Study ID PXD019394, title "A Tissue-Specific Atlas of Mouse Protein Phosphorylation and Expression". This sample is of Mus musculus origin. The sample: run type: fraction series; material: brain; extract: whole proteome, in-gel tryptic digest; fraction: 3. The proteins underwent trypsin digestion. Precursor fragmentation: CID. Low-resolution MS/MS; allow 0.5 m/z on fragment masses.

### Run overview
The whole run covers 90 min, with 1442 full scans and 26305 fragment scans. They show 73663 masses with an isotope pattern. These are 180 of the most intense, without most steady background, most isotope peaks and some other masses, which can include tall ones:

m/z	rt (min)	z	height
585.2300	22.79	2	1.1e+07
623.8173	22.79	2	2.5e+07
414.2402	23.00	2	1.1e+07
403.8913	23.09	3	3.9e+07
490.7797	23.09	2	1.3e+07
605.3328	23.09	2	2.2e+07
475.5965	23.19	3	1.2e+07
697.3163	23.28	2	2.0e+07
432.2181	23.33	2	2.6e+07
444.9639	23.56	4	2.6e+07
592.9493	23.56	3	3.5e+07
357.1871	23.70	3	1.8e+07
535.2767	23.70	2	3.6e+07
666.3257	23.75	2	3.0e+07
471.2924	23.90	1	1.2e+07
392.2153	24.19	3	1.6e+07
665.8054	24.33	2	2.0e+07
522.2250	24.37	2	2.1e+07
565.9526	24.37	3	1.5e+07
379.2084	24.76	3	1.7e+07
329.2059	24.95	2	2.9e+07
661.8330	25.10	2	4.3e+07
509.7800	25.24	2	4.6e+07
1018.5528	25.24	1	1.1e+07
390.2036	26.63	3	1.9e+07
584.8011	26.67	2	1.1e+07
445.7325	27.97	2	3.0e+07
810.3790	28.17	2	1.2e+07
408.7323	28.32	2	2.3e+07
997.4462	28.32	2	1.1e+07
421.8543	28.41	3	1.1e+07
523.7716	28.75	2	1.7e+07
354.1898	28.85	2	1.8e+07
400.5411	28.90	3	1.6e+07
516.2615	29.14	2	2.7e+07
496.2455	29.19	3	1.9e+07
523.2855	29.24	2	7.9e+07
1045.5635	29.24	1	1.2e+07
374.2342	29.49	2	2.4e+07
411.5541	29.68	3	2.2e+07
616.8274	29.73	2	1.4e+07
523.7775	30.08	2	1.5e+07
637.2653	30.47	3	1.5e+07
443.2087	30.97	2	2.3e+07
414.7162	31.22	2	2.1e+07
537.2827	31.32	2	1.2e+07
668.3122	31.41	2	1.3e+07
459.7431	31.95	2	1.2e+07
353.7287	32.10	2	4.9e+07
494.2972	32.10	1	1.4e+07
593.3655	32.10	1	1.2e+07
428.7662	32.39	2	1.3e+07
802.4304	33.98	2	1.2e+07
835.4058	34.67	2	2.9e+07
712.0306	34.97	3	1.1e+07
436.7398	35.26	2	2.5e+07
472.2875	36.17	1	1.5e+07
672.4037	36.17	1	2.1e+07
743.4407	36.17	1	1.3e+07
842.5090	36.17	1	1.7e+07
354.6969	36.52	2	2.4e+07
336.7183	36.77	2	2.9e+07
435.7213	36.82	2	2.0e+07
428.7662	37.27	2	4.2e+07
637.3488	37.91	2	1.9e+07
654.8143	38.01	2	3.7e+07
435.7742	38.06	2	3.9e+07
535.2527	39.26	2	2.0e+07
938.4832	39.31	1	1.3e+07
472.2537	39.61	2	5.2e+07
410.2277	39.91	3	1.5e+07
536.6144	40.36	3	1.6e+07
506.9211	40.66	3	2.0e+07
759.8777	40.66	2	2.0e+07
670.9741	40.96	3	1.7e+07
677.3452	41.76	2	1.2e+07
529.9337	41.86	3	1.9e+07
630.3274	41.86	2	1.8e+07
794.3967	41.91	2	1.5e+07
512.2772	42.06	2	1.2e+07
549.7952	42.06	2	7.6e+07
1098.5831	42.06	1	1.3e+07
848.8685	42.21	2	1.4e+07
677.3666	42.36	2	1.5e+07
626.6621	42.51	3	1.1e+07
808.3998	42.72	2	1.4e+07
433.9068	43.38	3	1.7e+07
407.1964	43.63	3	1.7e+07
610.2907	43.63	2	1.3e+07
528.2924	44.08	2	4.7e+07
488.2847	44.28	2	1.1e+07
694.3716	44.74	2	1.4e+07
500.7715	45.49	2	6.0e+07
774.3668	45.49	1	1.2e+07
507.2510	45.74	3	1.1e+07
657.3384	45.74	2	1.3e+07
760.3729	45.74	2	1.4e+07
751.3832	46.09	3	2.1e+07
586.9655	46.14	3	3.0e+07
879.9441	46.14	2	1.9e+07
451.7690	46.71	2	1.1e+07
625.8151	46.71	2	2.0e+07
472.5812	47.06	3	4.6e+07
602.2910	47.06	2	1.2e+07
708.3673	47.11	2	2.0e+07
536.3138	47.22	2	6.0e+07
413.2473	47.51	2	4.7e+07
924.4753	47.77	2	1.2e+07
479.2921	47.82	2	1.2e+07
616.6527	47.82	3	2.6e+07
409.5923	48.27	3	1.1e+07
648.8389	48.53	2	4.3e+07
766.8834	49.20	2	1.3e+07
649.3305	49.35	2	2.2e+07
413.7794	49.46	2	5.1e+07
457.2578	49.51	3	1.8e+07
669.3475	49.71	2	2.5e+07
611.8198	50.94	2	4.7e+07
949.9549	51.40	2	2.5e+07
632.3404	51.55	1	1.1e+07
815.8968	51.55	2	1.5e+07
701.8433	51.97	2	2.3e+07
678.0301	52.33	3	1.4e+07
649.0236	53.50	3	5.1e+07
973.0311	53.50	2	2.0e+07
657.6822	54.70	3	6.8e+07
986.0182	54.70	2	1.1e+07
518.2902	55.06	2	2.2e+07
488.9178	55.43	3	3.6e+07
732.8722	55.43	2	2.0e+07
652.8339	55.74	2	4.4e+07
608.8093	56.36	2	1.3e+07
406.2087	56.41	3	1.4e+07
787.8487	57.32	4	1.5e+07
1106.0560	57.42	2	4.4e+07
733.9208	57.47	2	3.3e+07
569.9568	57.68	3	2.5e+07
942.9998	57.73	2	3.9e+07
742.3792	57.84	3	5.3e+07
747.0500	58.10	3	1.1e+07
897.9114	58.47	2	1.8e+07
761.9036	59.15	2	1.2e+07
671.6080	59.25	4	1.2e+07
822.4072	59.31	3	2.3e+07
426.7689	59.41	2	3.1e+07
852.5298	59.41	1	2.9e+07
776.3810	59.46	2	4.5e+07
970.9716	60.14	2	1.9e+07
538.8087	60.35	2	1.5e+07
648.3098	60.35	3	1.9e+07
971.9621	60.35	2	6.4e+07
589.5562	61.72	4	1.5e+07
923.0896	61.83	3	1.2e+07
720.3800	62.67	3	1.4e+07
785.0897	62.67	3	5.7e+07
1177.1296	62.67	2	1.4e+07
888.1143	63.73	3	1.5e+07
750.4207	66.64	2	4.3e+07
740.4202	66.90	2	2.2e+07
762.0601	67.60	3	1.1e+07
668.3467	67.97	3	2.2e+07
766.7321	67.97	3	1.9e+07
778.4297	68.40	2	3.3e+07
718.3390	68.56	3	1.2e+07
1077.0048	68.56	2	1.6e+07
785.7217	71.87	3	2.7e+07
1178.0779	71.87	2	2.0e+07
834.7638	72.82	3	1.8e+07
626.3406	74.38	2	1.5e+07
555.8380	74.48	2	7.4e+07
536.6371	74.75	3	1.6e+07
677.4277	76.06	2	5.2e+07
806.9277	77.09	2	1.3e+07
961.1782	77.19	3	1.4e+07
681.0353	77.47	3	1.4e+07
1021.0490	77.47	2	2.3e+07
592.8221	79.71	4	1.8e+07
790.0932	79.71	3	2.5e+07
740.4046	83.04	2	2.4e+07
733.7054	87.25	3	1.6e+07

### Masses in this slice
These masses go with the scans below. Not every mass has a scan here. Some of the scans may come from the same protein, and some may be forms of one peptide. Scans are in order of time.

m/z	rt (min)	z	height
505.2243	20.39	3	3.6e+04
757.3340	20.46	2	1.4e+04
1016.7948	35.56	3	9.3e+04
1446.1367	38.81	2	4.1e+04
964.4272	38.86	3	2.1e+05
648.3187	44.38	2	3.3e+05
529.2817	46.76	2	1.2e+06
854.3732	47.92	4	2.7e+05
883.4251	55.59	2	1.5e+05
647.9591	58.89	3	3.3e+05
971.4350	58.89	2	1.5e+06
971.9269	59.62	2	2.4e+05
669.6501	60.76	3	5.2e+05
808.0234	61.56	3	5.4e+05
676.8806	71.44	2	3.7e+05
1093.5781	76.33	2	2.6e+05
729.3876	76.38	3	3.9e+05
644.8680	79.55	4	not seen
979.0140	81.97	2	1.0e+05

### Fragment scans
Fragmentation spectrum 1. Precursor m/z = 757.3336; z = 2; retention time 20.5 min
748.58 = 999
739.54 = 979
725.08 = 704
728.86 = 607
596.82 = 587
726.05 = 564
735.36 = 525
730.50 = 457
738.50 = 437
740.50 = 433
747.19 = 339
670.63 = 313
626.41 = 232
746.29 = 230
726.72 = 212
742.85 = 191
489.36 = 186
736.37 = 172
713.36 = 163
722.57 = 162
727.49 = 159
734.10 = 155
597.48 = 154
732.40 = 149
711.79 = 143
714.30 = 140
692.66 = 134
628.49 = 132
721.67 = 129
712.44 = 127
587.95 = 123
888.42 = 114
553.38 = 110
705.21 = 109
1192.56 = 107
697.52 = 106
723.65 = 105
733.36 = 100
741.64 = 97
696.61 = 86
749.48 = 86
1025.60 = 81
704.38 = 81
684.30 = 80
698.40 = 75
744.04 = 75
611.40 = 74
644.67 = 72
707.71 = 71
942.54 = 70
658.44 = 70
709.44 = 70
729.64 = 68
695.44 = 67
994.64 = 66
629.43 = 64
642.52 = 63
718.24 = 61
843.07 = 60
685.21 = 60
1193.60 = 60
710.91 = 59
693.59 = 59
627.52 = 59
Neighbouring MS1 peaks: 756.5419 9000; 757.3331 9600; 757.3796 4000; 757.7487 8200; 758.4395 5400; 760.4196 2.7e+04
Peak annotations: 748.58 -> precursor-H2O²⁺, 596.82 -> y10²⁺, 670.63 -> y11²⁺ or b12²⁺, 626.41 -> y5, 746.29 -> y6-NH3, 489.36 -> y4, 888.42 -> b8, 1192.56 -> y10, 1025.60 -> b9, 627.52 -> y5 13C
Leading candidate: SSFPTC(cam)AHHGQER, probability 98%

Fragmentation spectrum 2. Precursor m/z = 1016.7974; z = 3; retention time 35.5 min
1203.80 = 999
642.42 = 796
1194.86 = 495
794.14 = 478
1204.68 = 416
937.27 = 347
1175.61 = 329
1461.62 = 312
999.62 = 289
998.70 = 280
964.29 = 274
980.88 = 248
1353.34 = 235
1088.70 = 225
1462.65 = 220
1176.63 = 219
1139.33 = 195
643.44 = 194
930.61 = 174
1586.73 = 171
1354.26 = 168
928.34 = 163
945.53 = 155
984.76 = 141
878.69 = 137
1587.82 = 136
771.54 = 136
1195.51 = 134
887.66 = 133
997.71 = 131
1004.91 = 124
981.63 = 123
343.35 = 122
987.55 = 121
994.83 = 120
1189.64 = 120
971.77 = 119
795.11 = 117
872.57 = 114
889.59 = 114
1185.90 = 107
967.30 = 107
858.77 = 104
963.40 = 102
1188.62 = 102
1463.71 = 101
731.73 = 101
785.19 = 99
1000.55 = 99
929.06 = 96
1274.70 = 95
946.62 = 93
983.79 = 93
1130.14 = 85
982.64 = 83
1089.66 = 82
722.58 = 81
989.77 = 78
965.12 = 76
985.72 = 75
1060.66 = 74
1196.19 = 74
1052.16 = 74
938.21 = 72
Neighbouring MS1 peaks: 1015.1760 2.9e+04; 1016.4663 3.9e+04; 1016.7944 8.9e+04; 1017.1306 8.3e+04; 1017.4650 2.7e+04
Peak annotations: 1203.80 -> b23²⁺, 642.42 -> y6, 1194.86 -> b23-H2O²⁺, 794.14 -> y15²⁺, 937.27 -> b18²⁺, 1175.61 -> y11, 1461.62 -> b14, 980.88 -> b19²⁺, 1353.34 -> b26²⁺, 1088.70 -> b21²⁺ or y10, 1462.65 -> b14 13C, 1176.63 -> y11 13C, 1139.33 -> b22²⁺, 643.44 -> y6 13C, 930.61 -> y18²⁺, 1586.73 -> y15, 945.53 -> b9, 878.69 -> b17-H2O²⁺, 1587.82 -> y15 13C, 771.54 -> y7 or b15-NH3²⁺, 887.66 -> b17²⁺, 343.35 -> y3, 994.83 -> y19²⁺, 872.57 -> y8, 858.77 -> y16²⁺, 1188.62 -> b11, 731.73 -> b14²⁺, 1274.70 -> y12, 946.62 -> b9 13C, 1130.14 -> b22-H2O²⁺, 722.58 -> b14-H2O²⁺, 1060.66 -> b10, 1052.16 -> y20²⁺
Leading candidate: RAASETESLDQGSEPSQVSSETEPSDPAR via the M+1 peak, probability 55% or RAASETESLDQ(deam)GSEPSQVSSETEPSDPAR, probability 20% or RAASETESLDQGSEPSQ(deam)VSSETEPSDPAR, probability 10%
The extra dalton could be deamidation or an isotope peak.

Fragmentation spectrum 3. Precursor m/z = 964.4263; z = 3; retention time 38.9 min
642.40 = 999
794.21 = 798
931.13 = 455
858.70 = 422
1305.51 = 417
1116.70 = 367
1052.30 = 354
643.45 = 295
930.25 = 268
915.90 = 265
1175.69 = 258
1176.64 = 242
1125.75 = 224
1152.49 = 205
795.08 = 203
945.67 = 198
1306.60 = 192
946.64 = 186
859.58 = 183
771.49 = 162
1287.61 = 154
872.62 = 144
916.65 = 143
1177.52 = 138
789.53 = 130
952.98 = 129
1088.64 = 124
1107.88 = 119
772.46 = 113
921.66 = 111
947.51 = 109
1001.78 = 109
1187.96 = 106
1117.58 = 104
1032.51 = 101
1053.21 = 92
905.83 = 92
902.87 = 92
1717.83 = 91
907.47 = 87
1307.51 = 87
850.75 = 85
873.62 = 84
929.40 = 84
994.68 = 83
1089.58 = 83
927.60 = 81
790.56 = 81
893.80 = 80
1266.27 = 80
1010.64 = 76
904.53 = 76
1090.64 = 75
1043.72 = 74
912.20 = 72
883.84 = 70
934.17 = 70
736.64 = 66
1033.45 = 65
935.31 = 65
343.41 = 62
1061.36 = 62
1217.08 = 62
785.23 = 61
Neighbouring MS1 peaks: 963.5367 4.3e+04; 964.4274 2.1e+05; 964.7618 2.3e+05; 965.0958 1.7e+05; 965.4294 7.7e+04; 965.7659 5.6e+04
Peak annotations: 642.40 -> y6, 794.21 -> y15²⁺, 858.70 -> y16²⁺, 1305.51 -> b13, 1116.70 -> b22-H2O²⁺, 1052.30 -> y20²⁺, 643.45 -> y6 13C, 1175.69 -> y11, 1125.75 -> b22²⁺, 1152.49 -> y22²⁺, 1306.60 -> b13 13C, 771.49 -> y7, 1287.61 -> b13-H2O, 872.62 -> y8, 789.53 -> b8, 1088.64 -> y10, 921.66 -> y18-H2O²⁺, 1001.78 -> b20-H2O²⁺, 1032.51 -> b10, 902.87 -> b18²⁺, 873.62 -> y8 13C, 994.68 -> y19²⁺, 790.56 -> b8 13C, 1266.27 -> b25-H2O²⁺, 1010.64 -> b20²⁺, 904.53 -> b9, 1033.45 -> b10 13C, 343.41 -> y3, 1061.36 -> b21²⁺, 785.23 -> y15-H2O²⁺
Leading candidate: AASETESLDQGSEPSQVSSETEPSDPAR, probability 99%

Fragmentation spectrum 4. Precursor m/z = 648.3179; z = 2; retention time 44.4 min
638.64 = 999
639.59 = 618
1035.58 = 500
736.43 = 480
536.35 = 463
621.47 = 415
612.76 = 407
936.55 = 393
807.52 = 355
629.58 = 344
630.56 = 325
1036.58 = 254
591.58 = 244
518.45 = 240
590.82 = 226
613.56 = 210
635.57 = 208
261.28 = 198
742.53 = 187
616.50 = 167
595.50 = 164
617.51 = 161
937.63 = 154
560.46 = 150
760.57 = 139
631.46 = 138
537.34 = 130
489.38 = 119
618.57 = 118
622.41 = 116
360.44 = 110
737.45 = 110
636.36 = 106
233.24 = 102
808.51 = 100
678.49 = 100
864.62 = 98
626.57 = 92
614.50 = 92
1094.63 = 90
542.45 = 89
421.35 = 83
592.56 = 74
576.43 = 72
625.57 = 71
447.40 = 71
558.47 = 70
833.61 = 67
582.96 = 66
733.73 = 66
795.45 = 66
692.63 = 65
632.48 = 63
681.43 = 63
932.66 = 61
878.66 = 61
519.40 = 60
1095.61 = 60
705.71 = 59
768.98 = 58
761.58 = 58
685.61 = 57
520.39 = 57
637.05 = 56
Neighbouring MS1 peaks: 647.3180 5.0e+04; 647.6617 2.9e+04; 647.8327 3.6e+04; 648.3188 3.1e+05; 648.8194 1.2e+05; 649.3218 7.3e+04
Peak annotations: 1035.58 -> y10, 736.43 -> y7, 536.35 -> y5, 936.55 -> y9, 807.52 -> y8, 1036.58 -> y10 13C, 518.45 -> y10²⁺ or y5-H2O, 261.28 -> b2, 742.53 -> b7-H2O, 937.63 -> y9 13C, 560.46 -> b5, 760.57 -> b7, 537.34 -> y5 13C, 489.38 -> b4, 360.44 -> b3, 737.45 -> y7 13C, 233.24 -> a2, 808.51 -> y8 13C, 542.45 -> b5-H2O, 421.35 -> y4, 582.96 -> y11-H2O²⁺, 932.66 -> b9, 761.58 -> b7 13C
Leading candidate: IFVEASLN(deam)GGC(cam)K, probability 98%

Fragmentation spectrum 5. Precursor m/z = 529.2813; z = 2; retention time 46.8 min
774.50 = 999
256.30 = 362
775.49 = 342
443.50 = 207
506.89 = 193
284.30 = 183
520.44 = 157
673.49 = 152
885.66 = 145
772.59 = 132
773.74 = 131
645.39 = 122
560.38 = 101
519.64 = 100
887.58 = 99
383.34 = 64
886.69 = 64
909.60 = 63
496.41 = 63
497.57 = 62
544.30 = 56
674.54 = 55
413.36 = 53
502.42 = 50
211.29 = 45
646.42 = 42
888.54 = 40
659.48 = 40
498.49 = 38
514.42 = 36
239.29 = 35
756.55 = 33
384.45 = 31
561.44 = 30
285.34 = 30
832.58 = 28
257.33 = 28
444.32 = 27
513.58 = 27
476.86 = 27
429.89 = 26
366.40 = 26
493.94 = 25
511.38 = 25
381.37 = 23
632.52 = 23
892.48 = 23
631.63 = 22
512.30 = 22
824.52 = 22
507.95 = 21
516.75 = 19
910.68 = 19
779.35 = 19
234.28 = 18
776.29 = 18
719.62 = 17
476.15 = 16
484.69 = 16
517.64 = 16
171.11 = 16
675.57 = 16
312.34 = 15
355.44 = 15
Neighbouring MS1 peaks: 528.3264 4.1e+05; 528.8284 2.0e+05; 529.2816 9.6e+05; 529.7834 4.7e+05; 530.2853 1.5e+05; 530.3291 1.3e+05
Peak annotations: no assignments
Leading candidate: unknown

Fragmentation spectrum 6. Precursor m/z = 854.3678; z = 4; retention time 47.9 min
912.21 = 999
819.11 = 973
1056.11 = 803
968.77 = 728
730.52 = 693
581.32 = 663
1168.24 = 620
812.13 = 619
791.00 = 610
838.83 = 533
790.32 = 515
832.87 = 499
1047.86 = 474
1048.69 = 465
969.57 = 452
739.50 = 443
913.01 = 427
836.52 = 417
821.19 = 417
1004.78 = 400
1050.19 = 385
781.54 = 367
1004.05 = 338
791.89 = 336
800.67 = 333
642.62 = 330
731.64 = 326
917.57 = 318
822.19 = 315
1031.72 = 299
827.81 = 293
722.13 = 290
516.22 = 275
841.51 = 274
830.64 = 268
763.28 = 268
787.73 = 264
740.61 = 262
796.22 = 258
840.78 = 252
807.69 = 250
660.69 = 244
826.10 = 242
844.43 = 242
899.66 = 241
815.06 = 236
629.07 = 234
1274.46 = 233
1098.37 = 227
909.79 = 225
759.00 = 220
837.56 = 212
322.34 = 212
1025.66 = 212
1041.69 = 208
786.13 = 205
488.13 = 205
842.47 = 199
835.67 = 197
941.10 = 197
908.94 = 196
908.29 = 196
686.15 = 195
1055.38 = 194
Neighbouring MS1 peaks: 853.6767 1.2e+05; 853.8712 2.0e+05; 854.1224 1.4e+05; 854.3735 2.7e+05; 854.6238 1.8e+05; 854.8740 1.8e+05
Peak annotations: 912.21 -> y17²⁺, 1056.11 -> y29³⁺, 968.77 -> y18²⁺, 1047.86 -> y20²⁺, 1004.05 -> y19²⁺, 1031.72 -> b29³⁺, 660.69 -> b11²⁺, 826.10 -> y15²⁺, 1098.37 -> y21²⁺, 322.34 -> y2 or a3, 488.13 -> b8²⁺, 908.94 -> b17-H2O²⁺
Leading candidate: TM(ox)TNERPEEN(deam)TSAIDGAGEEADFHQASADFR via the M+1 peak, probability 35% or TM(ox)TN(deam)ERPEENTSAIDGAGEEADFHQASADFR via the M+1 peak, probability 25% or TM(ox)TNERPEENTSAIDGAGEEADFHQ(deam)ASADFR via the M+1 peak, probability 20% or TM(ox)TNERPEENTSAIDGAGEEADFHQASADFR via the M+2 peak, probability 10% or other, probability 10%
The extra dalton could be deamidation or an isotope peak.

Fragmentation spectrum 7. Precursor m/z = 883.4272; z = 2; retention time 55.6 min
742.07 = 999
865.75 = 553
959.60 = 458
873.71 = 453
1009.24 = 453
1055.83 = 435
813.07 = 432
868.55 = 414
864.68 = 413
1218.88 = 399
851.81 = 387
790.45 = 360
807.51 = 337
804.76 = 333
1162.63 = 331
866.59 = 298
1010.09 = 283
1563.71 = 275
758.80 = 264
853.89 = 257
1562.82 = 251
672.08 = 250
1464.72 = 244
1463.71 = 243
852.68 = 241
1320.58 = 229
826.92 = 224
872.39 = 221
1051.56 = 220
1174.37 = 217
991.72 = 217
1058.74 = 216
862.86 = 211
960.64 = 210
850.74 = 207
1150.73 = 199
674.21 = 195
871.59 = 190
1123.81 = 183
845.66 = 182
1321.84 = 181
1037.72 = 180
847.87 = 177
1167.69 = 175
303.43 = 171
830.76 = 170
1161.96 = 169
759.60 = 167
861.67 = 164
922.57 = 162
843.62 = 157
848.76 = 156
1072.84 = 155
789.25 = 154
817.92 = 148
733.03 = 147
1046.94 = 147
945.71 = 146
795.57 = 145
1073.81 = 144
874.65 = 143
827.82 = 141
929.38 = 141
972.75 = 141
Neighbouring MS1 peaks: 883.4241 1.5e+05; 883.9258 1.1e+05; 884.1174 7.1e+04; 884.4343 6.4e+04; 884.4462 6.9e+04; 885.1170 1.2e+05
Peak annotations: 959.60 -> y9, 807.51 -> b8, 804.76 -> y15²⁺, 1563.71 -> b15 13C, 1562.82 -> b15, 1464.72 -> b14 13C, 1463.71 -> b14, 1058.74 -> y10, 960.64 -> y9 13C, 845.66 -> y8, 303.43 -> y3
Leading candidate: SATDADM(ox)VNSGWLVVGK, probability 99%

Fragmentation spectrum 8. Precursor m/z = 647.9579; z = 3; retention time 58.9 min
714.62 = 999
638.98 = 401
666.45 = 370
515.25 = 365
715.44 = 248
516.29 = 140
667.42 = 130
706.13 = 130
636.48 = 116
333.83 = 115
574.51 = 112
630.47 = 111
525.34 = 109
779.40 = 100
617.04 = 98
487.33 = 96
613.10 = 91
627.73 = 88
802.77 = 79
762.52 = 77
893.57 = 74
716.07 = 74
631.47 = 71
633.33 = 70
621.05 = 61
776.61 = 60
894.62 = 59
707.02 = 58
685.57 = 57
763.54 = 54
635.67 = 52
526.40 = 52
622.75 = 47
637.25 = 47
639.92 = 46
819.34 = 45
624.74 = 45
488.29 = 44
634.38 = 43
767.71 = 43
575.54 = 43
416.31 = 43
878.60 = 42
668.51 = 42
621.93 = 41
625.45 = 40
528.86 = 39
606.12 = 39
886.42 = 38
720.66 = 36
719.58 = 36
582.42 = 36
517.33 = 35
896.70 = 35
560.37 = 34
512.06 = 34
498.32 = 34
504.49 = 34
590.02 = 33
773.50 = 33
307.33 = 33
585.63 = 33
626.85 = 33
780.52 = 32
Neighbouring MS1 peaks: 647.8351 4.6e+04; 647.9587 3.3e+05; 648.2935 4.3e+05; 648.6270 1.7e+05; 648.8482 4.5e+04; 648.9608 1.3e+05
Peak annotations: 714.62 -> y11²⁺, 638.98 -> b10²⁺, 666.45 -> y5, 515.25 -> b4, 516.29 -> b4 13C, 667.42 -> y5 13C, 333.83 -> y5²⁺, 525.34 -> b8²⁺, 779.40 -> y6, 487.33 -> a4, 893.57 -> y7, 416.31 -> b3, 886.42 -> b7, 307.33 -> y2, 780.52 -> y6 13C
Leading candidate: WNDVPC(cam)NYNLPYVC(cam)K, probability 99%

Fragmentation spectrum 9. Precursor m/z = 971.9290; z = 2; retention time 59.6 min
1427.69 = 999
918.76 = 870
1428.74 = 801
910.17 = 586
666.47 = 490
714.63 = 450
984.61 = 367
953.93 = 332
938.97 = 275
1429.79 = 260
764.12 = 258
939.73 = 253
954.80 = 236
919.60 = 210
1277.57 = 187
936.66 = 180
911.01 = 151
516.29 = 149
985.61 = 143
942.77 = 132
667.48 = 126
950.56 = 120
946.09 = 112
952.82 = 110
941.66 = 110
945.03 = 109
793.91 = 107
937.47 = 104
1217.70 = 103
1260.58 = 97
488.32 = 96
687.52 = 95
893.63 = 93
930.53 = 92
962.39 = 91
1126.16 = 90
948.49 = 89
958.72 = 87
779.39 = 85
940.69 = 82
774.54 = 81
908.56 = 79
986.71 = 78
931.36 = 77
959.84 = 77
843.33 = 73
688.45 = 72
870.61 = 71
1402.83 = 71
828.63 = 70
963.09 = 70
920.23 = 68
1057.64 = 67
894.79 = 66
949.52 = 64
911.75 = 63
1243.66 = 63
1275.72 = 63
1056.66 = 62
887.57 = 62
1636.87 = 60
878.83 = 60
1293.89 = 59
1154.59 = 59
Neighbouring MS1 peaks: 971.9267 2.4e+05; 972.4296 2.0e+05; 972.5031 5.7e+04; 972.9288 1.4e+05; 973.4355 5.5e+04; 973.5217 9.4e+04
Relative to scan 8, the neutral mass is about 0.99 Da heavier. Recurring here: scan 8's y5, y6, y7 and y11²⁺.
Peak annotations: 1427.69 -> y11, 1428.74 -> y11 13C, 666.47 -> y5, 714.63 -> y11²⁺, 764.12 -> y12²⁺, 1277.57 -> b10, 516.29 -> b4, 667.48 -> y5 13C, 1260.58 -> b10-NH3, 488.32 -> a4, 893.63 -> y7, 779.39 -> y6, 963.09 -> precursor-H2O²⁺, 894.79 -> y7 13C, 1056.66 -> y8, 887.57 -> b7, 1636.87 -> b13, 878.83 -> y14²⁺
Leading candidate: WN(deam)DVPC(cam)NYNLPYVC(cam)K, probability 75% or WNDVPC(cam)N(deam)YNLPYVC(cam)K, probability 20%
The fragments leave the site open.

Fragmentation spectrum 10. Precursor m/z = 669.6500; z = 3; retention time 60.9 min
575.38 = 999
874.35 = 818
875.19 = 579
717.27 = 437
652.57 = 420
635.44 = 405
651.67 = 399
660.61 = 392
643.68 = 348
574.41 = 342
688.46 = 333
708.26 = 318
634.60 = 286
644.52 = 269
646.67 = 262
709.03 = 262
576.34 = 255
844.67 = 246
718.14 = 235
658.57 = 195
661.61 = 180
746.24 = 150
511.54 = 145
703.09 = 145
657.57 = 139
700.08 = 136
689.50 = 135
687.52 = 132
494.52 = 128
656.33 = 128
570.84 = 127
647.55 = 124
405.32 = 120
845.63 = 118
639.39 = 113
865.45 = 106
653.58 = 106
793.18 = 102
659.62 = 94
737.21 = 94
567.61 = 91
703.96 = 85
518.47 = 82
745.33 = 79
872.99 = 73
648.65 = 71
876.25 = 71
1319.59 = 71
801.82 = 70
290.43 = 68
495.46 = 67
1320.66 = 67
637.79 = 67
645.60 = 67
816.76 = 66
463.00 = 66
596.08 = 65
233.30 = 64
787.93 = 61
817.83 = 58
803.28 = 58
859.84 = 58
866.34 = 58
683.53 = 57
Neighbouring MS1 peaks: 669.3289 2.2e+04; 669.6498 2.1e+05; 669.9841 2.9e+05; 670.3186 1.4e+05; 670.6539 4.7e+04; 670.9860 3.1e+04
Peak annotations: 575.38 -> y5, 874.35 -> y7 or y15²⁺, 717.27 -> b12²⁺, 660.61 -> b11²⁺, 688.46 -> y6, 576.34 -> y5 13C, 700.08 -> y12²⁺, 689.50 -> y6 13C, 405.32 -> y3, 793.18 -> b14-H2O²⁺, 567.61 -> b10²⁺, 518.47 -> y4, 745.33 -> b13²⁺, 1319.59 -> b11, 801.82 -> b14²⁺, 290.43 -> y2, 1320.66 -> b11 13C, 816.76 -> y14²⁺, 233.30 -> a2, 803.28 -> b7, 859.84 -> b15²⁺
Leading candidate: FINSFGHENSWIGLN(deam)DR, probability 95%

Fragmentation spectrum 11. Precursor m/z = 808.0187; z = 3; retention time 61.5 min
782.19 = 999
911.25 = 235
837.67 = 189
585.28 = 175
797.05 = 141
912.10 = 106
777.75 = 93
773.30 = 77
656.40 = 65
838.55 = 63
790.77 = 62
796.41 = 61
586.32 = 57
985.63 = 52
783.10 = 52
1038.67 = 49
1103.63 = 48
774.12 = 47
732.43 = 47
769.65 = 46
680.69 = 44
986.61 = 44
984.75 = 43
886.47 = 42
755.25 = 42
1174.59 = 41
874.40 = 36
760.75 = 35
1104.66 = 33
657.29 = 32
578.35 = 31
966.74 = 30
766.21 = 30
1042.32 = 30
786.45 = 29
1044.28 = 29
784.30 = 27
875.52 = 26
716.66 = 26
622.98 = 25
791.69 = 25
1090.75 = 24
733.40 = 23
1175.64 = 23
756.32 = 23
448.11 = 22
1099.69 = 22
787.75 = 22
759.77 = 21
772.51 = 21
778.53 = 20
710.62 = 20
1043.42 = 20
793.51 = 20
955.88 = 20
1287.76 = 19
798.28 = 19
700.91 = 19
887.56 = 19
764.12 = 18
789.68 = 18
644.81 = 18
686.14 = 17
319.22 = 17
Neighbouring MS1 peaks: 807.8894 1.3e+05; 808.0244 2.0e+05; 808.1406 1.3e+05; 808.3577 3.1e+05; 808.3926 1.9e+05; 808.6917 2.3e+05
Peak annotations: 911.25 -> y17²⁺, 837.67 -> y16²⁺, 585.28 -> y5, 773.30 -> y14²⁺, 656.40 -> y6, 586.32 -> y5 13C, 985.63 -> y9, 886.47 -> y8, 657.29 -> y6 13C, 622.98 -> y11²⁺, 887.56 -> y8 13C, 319.22 -> y3
Leading candidate: QPDNFFAGGEDC(cam)VVMVAHESGR, probability 90%

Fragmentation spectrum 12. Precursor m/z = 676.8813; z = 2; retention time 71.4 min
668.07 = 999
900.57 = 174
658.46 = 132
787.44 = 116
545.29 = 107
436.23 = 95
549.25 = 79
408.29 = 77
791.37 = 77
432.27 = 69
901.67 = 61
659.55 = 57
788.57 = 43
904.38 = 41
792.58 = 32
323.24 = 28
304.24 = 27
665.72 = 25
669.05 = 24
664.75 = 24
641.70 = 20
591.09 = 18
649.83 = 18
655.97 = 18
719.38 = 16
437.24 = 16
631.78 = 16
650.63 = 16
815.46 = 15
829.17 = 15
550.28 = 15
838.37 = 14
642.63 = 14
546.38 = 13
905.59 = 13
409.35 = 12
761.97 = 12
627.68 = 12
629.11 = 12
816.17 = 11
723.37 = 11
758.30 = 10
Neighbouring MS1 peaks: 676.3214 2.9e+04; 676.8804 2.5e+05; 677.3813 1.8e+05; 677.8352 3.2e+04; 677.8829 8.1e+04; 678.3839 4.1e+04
Peak annotations: 668.07 -> precursor-H2O²⁺, 900.57 -> y7, 658.46 -> y5, 787.44 -> y6, 545.29 -> y4, 436.23 -> b4-NH3, 549.25 -> b5-NH3, 791.37 -> b7-NH3, 432.27 -> y3, 901.67 -> y7 13C, 659.55 -> y5 13C, 788.57 -> y6 13C, 323.24 -> b3-NH3, 304.24 -> y2, 437.24 -> b4-NH3 13C, 550.28 -> b5-NH3 13C, 546.38 -> y4 13C
Leading candidate: QPNILEILQER, probability 99%

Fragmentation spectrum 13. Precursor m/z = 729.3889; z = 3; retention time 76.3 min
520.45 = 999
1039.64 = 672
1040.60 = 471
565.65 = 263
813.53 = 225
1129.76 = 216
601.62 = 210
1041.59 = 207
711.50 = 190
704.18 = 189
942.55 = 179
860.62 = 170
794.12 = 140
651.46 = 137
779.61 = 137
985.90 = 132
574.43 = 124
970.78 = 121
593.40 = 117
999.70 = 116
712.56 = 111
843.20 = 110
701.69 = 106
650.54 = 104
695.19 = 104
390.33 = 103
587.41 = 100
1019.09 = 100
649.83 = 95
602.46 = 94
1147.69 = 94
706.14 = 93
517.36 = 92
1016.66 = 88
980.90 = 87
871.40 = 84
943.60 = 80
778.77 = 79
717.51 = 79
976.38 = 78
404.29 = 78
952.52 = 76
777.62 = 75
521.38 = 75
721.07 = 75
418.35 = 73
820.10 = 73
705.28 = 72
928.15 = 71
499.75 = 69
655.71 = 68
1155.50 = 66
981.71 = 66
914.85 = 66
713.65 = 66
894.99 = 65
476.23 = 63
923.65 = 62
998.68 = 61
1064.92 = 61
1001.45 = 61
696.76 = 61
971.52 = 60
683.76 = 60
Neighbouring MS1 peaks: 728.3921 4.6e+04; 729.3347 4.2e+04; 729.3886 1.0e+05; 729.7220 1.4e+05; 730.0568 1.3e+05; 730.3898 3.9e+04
Peak annotations: 520.45 -> y9²⁺, 1039.64 -> y9, 1040.60 -> y9 13C, 565.65 -> b11-H2O²⁺, 1129.76 -> b11-H2O, 601.62 -> b5, 942.55 -> y8, 860.62 -> b8, 779.61 -> y7, 574.43 -> b11²⁺, 593.40 -> y5, 843.20 -> y16²⁺, 650.54 -> y6, 390.33 -> y7²⁺, 602.46 -> b5 13C, 1147.69 -> b11, 1016.66 -> b10-H2O, 980.90 -> y18²⁺, 871.40 -> b16²⁺, 943.60 -> y8 13C
Leading candidate: LLQFVTGTSSIPYEGFASLR, probability 90%

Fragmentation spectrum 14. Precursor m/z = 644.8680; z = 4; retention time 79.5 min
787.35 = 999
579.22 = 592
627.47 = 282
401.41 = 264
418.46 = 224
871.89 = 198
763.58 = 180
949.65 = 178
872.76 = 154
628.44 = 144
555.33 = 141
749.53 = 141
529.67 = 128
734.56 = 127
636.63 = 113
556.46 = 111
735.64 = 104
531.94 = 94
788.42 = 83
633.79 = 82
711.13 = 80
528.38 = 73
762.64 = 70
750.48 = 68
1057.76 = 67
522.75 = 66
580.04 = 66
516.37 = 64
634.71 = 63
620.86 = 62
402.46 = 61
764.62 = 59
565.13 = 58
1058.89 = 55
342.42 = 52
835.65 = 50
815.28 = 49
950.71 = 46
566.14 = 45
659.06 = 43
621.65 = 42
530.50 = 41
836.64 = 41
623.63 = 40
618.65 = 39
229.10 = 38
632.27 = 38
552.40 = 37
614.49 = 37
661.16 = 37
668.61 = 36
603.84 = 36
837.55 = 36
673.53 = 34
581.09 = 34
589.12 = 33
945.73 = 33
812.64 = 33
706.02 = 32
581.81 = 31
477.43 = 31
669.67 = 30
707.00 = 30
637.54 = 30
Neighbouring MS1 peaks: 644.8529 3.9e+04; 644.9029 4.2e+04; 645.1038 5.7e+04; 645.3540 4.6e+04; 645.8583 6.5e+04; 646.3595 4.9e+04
Peak annotations: no assignments
Leading candidate: unassigned

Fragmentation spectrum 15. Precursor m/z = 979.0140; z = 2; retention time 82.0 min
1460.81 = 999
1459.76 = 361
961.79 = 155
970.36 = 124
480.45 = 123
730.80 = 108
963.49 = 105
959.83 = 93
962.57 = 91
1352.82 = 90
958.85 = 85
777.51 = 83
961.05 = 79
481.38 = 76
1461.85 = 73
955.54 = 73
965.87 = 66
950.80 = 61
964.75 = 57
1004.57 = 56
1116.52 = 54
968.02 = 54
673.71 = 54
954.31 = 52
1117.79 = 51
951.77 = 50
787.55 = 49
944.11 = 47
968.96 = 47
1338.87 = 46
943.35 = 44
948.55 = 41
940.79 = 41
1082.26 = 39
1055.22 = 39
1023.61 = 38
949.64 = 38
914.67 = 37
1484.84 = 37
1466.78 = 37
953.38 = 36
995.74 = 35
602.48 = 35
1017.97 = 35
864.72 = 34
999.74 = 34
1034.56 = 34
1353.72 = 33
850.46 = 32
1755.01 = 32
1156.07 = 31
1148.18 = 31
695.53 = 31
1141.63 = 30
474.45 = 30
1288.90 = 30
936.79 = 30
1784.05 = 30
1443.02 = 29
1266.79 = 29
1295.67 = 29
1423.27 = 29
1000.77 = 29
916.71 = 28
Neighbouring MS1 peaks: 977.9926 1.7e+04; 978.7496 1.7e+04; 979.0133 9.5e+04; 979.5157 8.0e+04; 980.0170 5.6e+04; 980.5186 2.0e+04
Peak annotations: 1459.76 -> y12, 970.36 -> precursor-H2O²⁺, 480.45 -> b5-H2O, 730.80 -> y12²⁺, 955.54 -> b9, 1116.52 -> y9, 1466.78 -> b14-NH3, 602.48 -> y4, 1755.01 -> a16, 474.45 -> y3, 1266.79 -> b12-H2O
Leading candidate: GLLTIPMDNTEVAQWLR, probability 80% or other, probability 20%

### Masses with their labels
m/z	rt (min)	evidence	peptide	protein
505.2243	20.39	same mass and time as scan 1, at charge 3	SSFPTC(cam)AHHGQER	Hecw2
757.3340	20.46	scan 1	SSFPTC(cam)AHHGQER	Hecw2
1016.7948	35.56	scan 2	RAASETESLDQGSEPSQVSSETEPSDPAR via the M+1 peak (uncertain)	Hecw2
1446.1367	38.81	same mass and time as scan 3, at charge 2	AASETESLDQGSEPSQVSSETEPSDPAR	Hecw2
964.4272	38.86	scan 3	AASETESLDQGSEPSQVSSETEPSDPAR	Hecw2
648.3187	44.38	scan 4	IFVEASLN(deam)GGC(cam)K	Gbf1
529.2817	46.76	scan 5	unassigned	-
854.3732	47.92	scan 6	TM(ox)TNERPEEN(deam)TSAIDGAGEEADFHQASADFR via the M+1 peak (uncertain)	Hecw2
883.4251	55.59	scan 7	SATDADM(ox)VNSGWLVVGK	Gbf1
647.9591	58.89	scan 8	WNDVPC(cam)NYNLPYVC(cam)K	Ncan
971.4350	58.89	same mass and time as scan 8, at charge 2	WNDVPC(cam)NYNLPYVC(cam)K	Ncan
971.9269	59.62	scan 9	WN(deam)DVPC(cam)NYNLPYVC(cam)K (site uncertain)	Ncan
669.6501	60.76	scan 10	FINSFGHENSWIGLN(deam)DR	Ncan
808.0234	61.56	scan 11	QPDNFFAGGEDC(cam)VVMVAHESGR	Ncan
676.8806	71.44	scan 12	QPNILEILQER	Hecw2
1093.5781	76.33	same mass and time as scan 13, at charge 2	LLQFVTGTSSIPYEGFASLR	Hecw2
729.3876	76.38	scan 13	LLQFVTGTSSIPYEGFASLR	Hecw2
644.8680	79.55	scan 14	unassigned	-
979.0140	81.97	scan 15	GLLTIPMDNTEVAQWLR (uncertain)	Gbf1, if the peptide is right

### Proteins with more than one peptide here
- Scans 1, 2, 3, 6, 12 and 13: 6 peptides of E3 ubiquitin-protein ligase HECW2 (Hecw2, Q6I6G8). These scans cover residues 219-231, 593-621, 875-905, 1097-1107 and 1502-1521 of its 1578 residues.
- Scans 4 and 7: 2 peptides of Golgi-specific brefeldin A-resistance guanine nucleotide exchange factor 1 (Gbf1, Q6DFZ1). These scans cover residues 1335-1351 and 1422-1433 of its 1861 residues. Scan 15 may belong here too.
- Scans 8, 9, 10 and 11: 3 peptides of Neurocan core protein (Ncan, P55066). These scans cover residues 1086-1102 and 1125-1161 of its 1268 residues.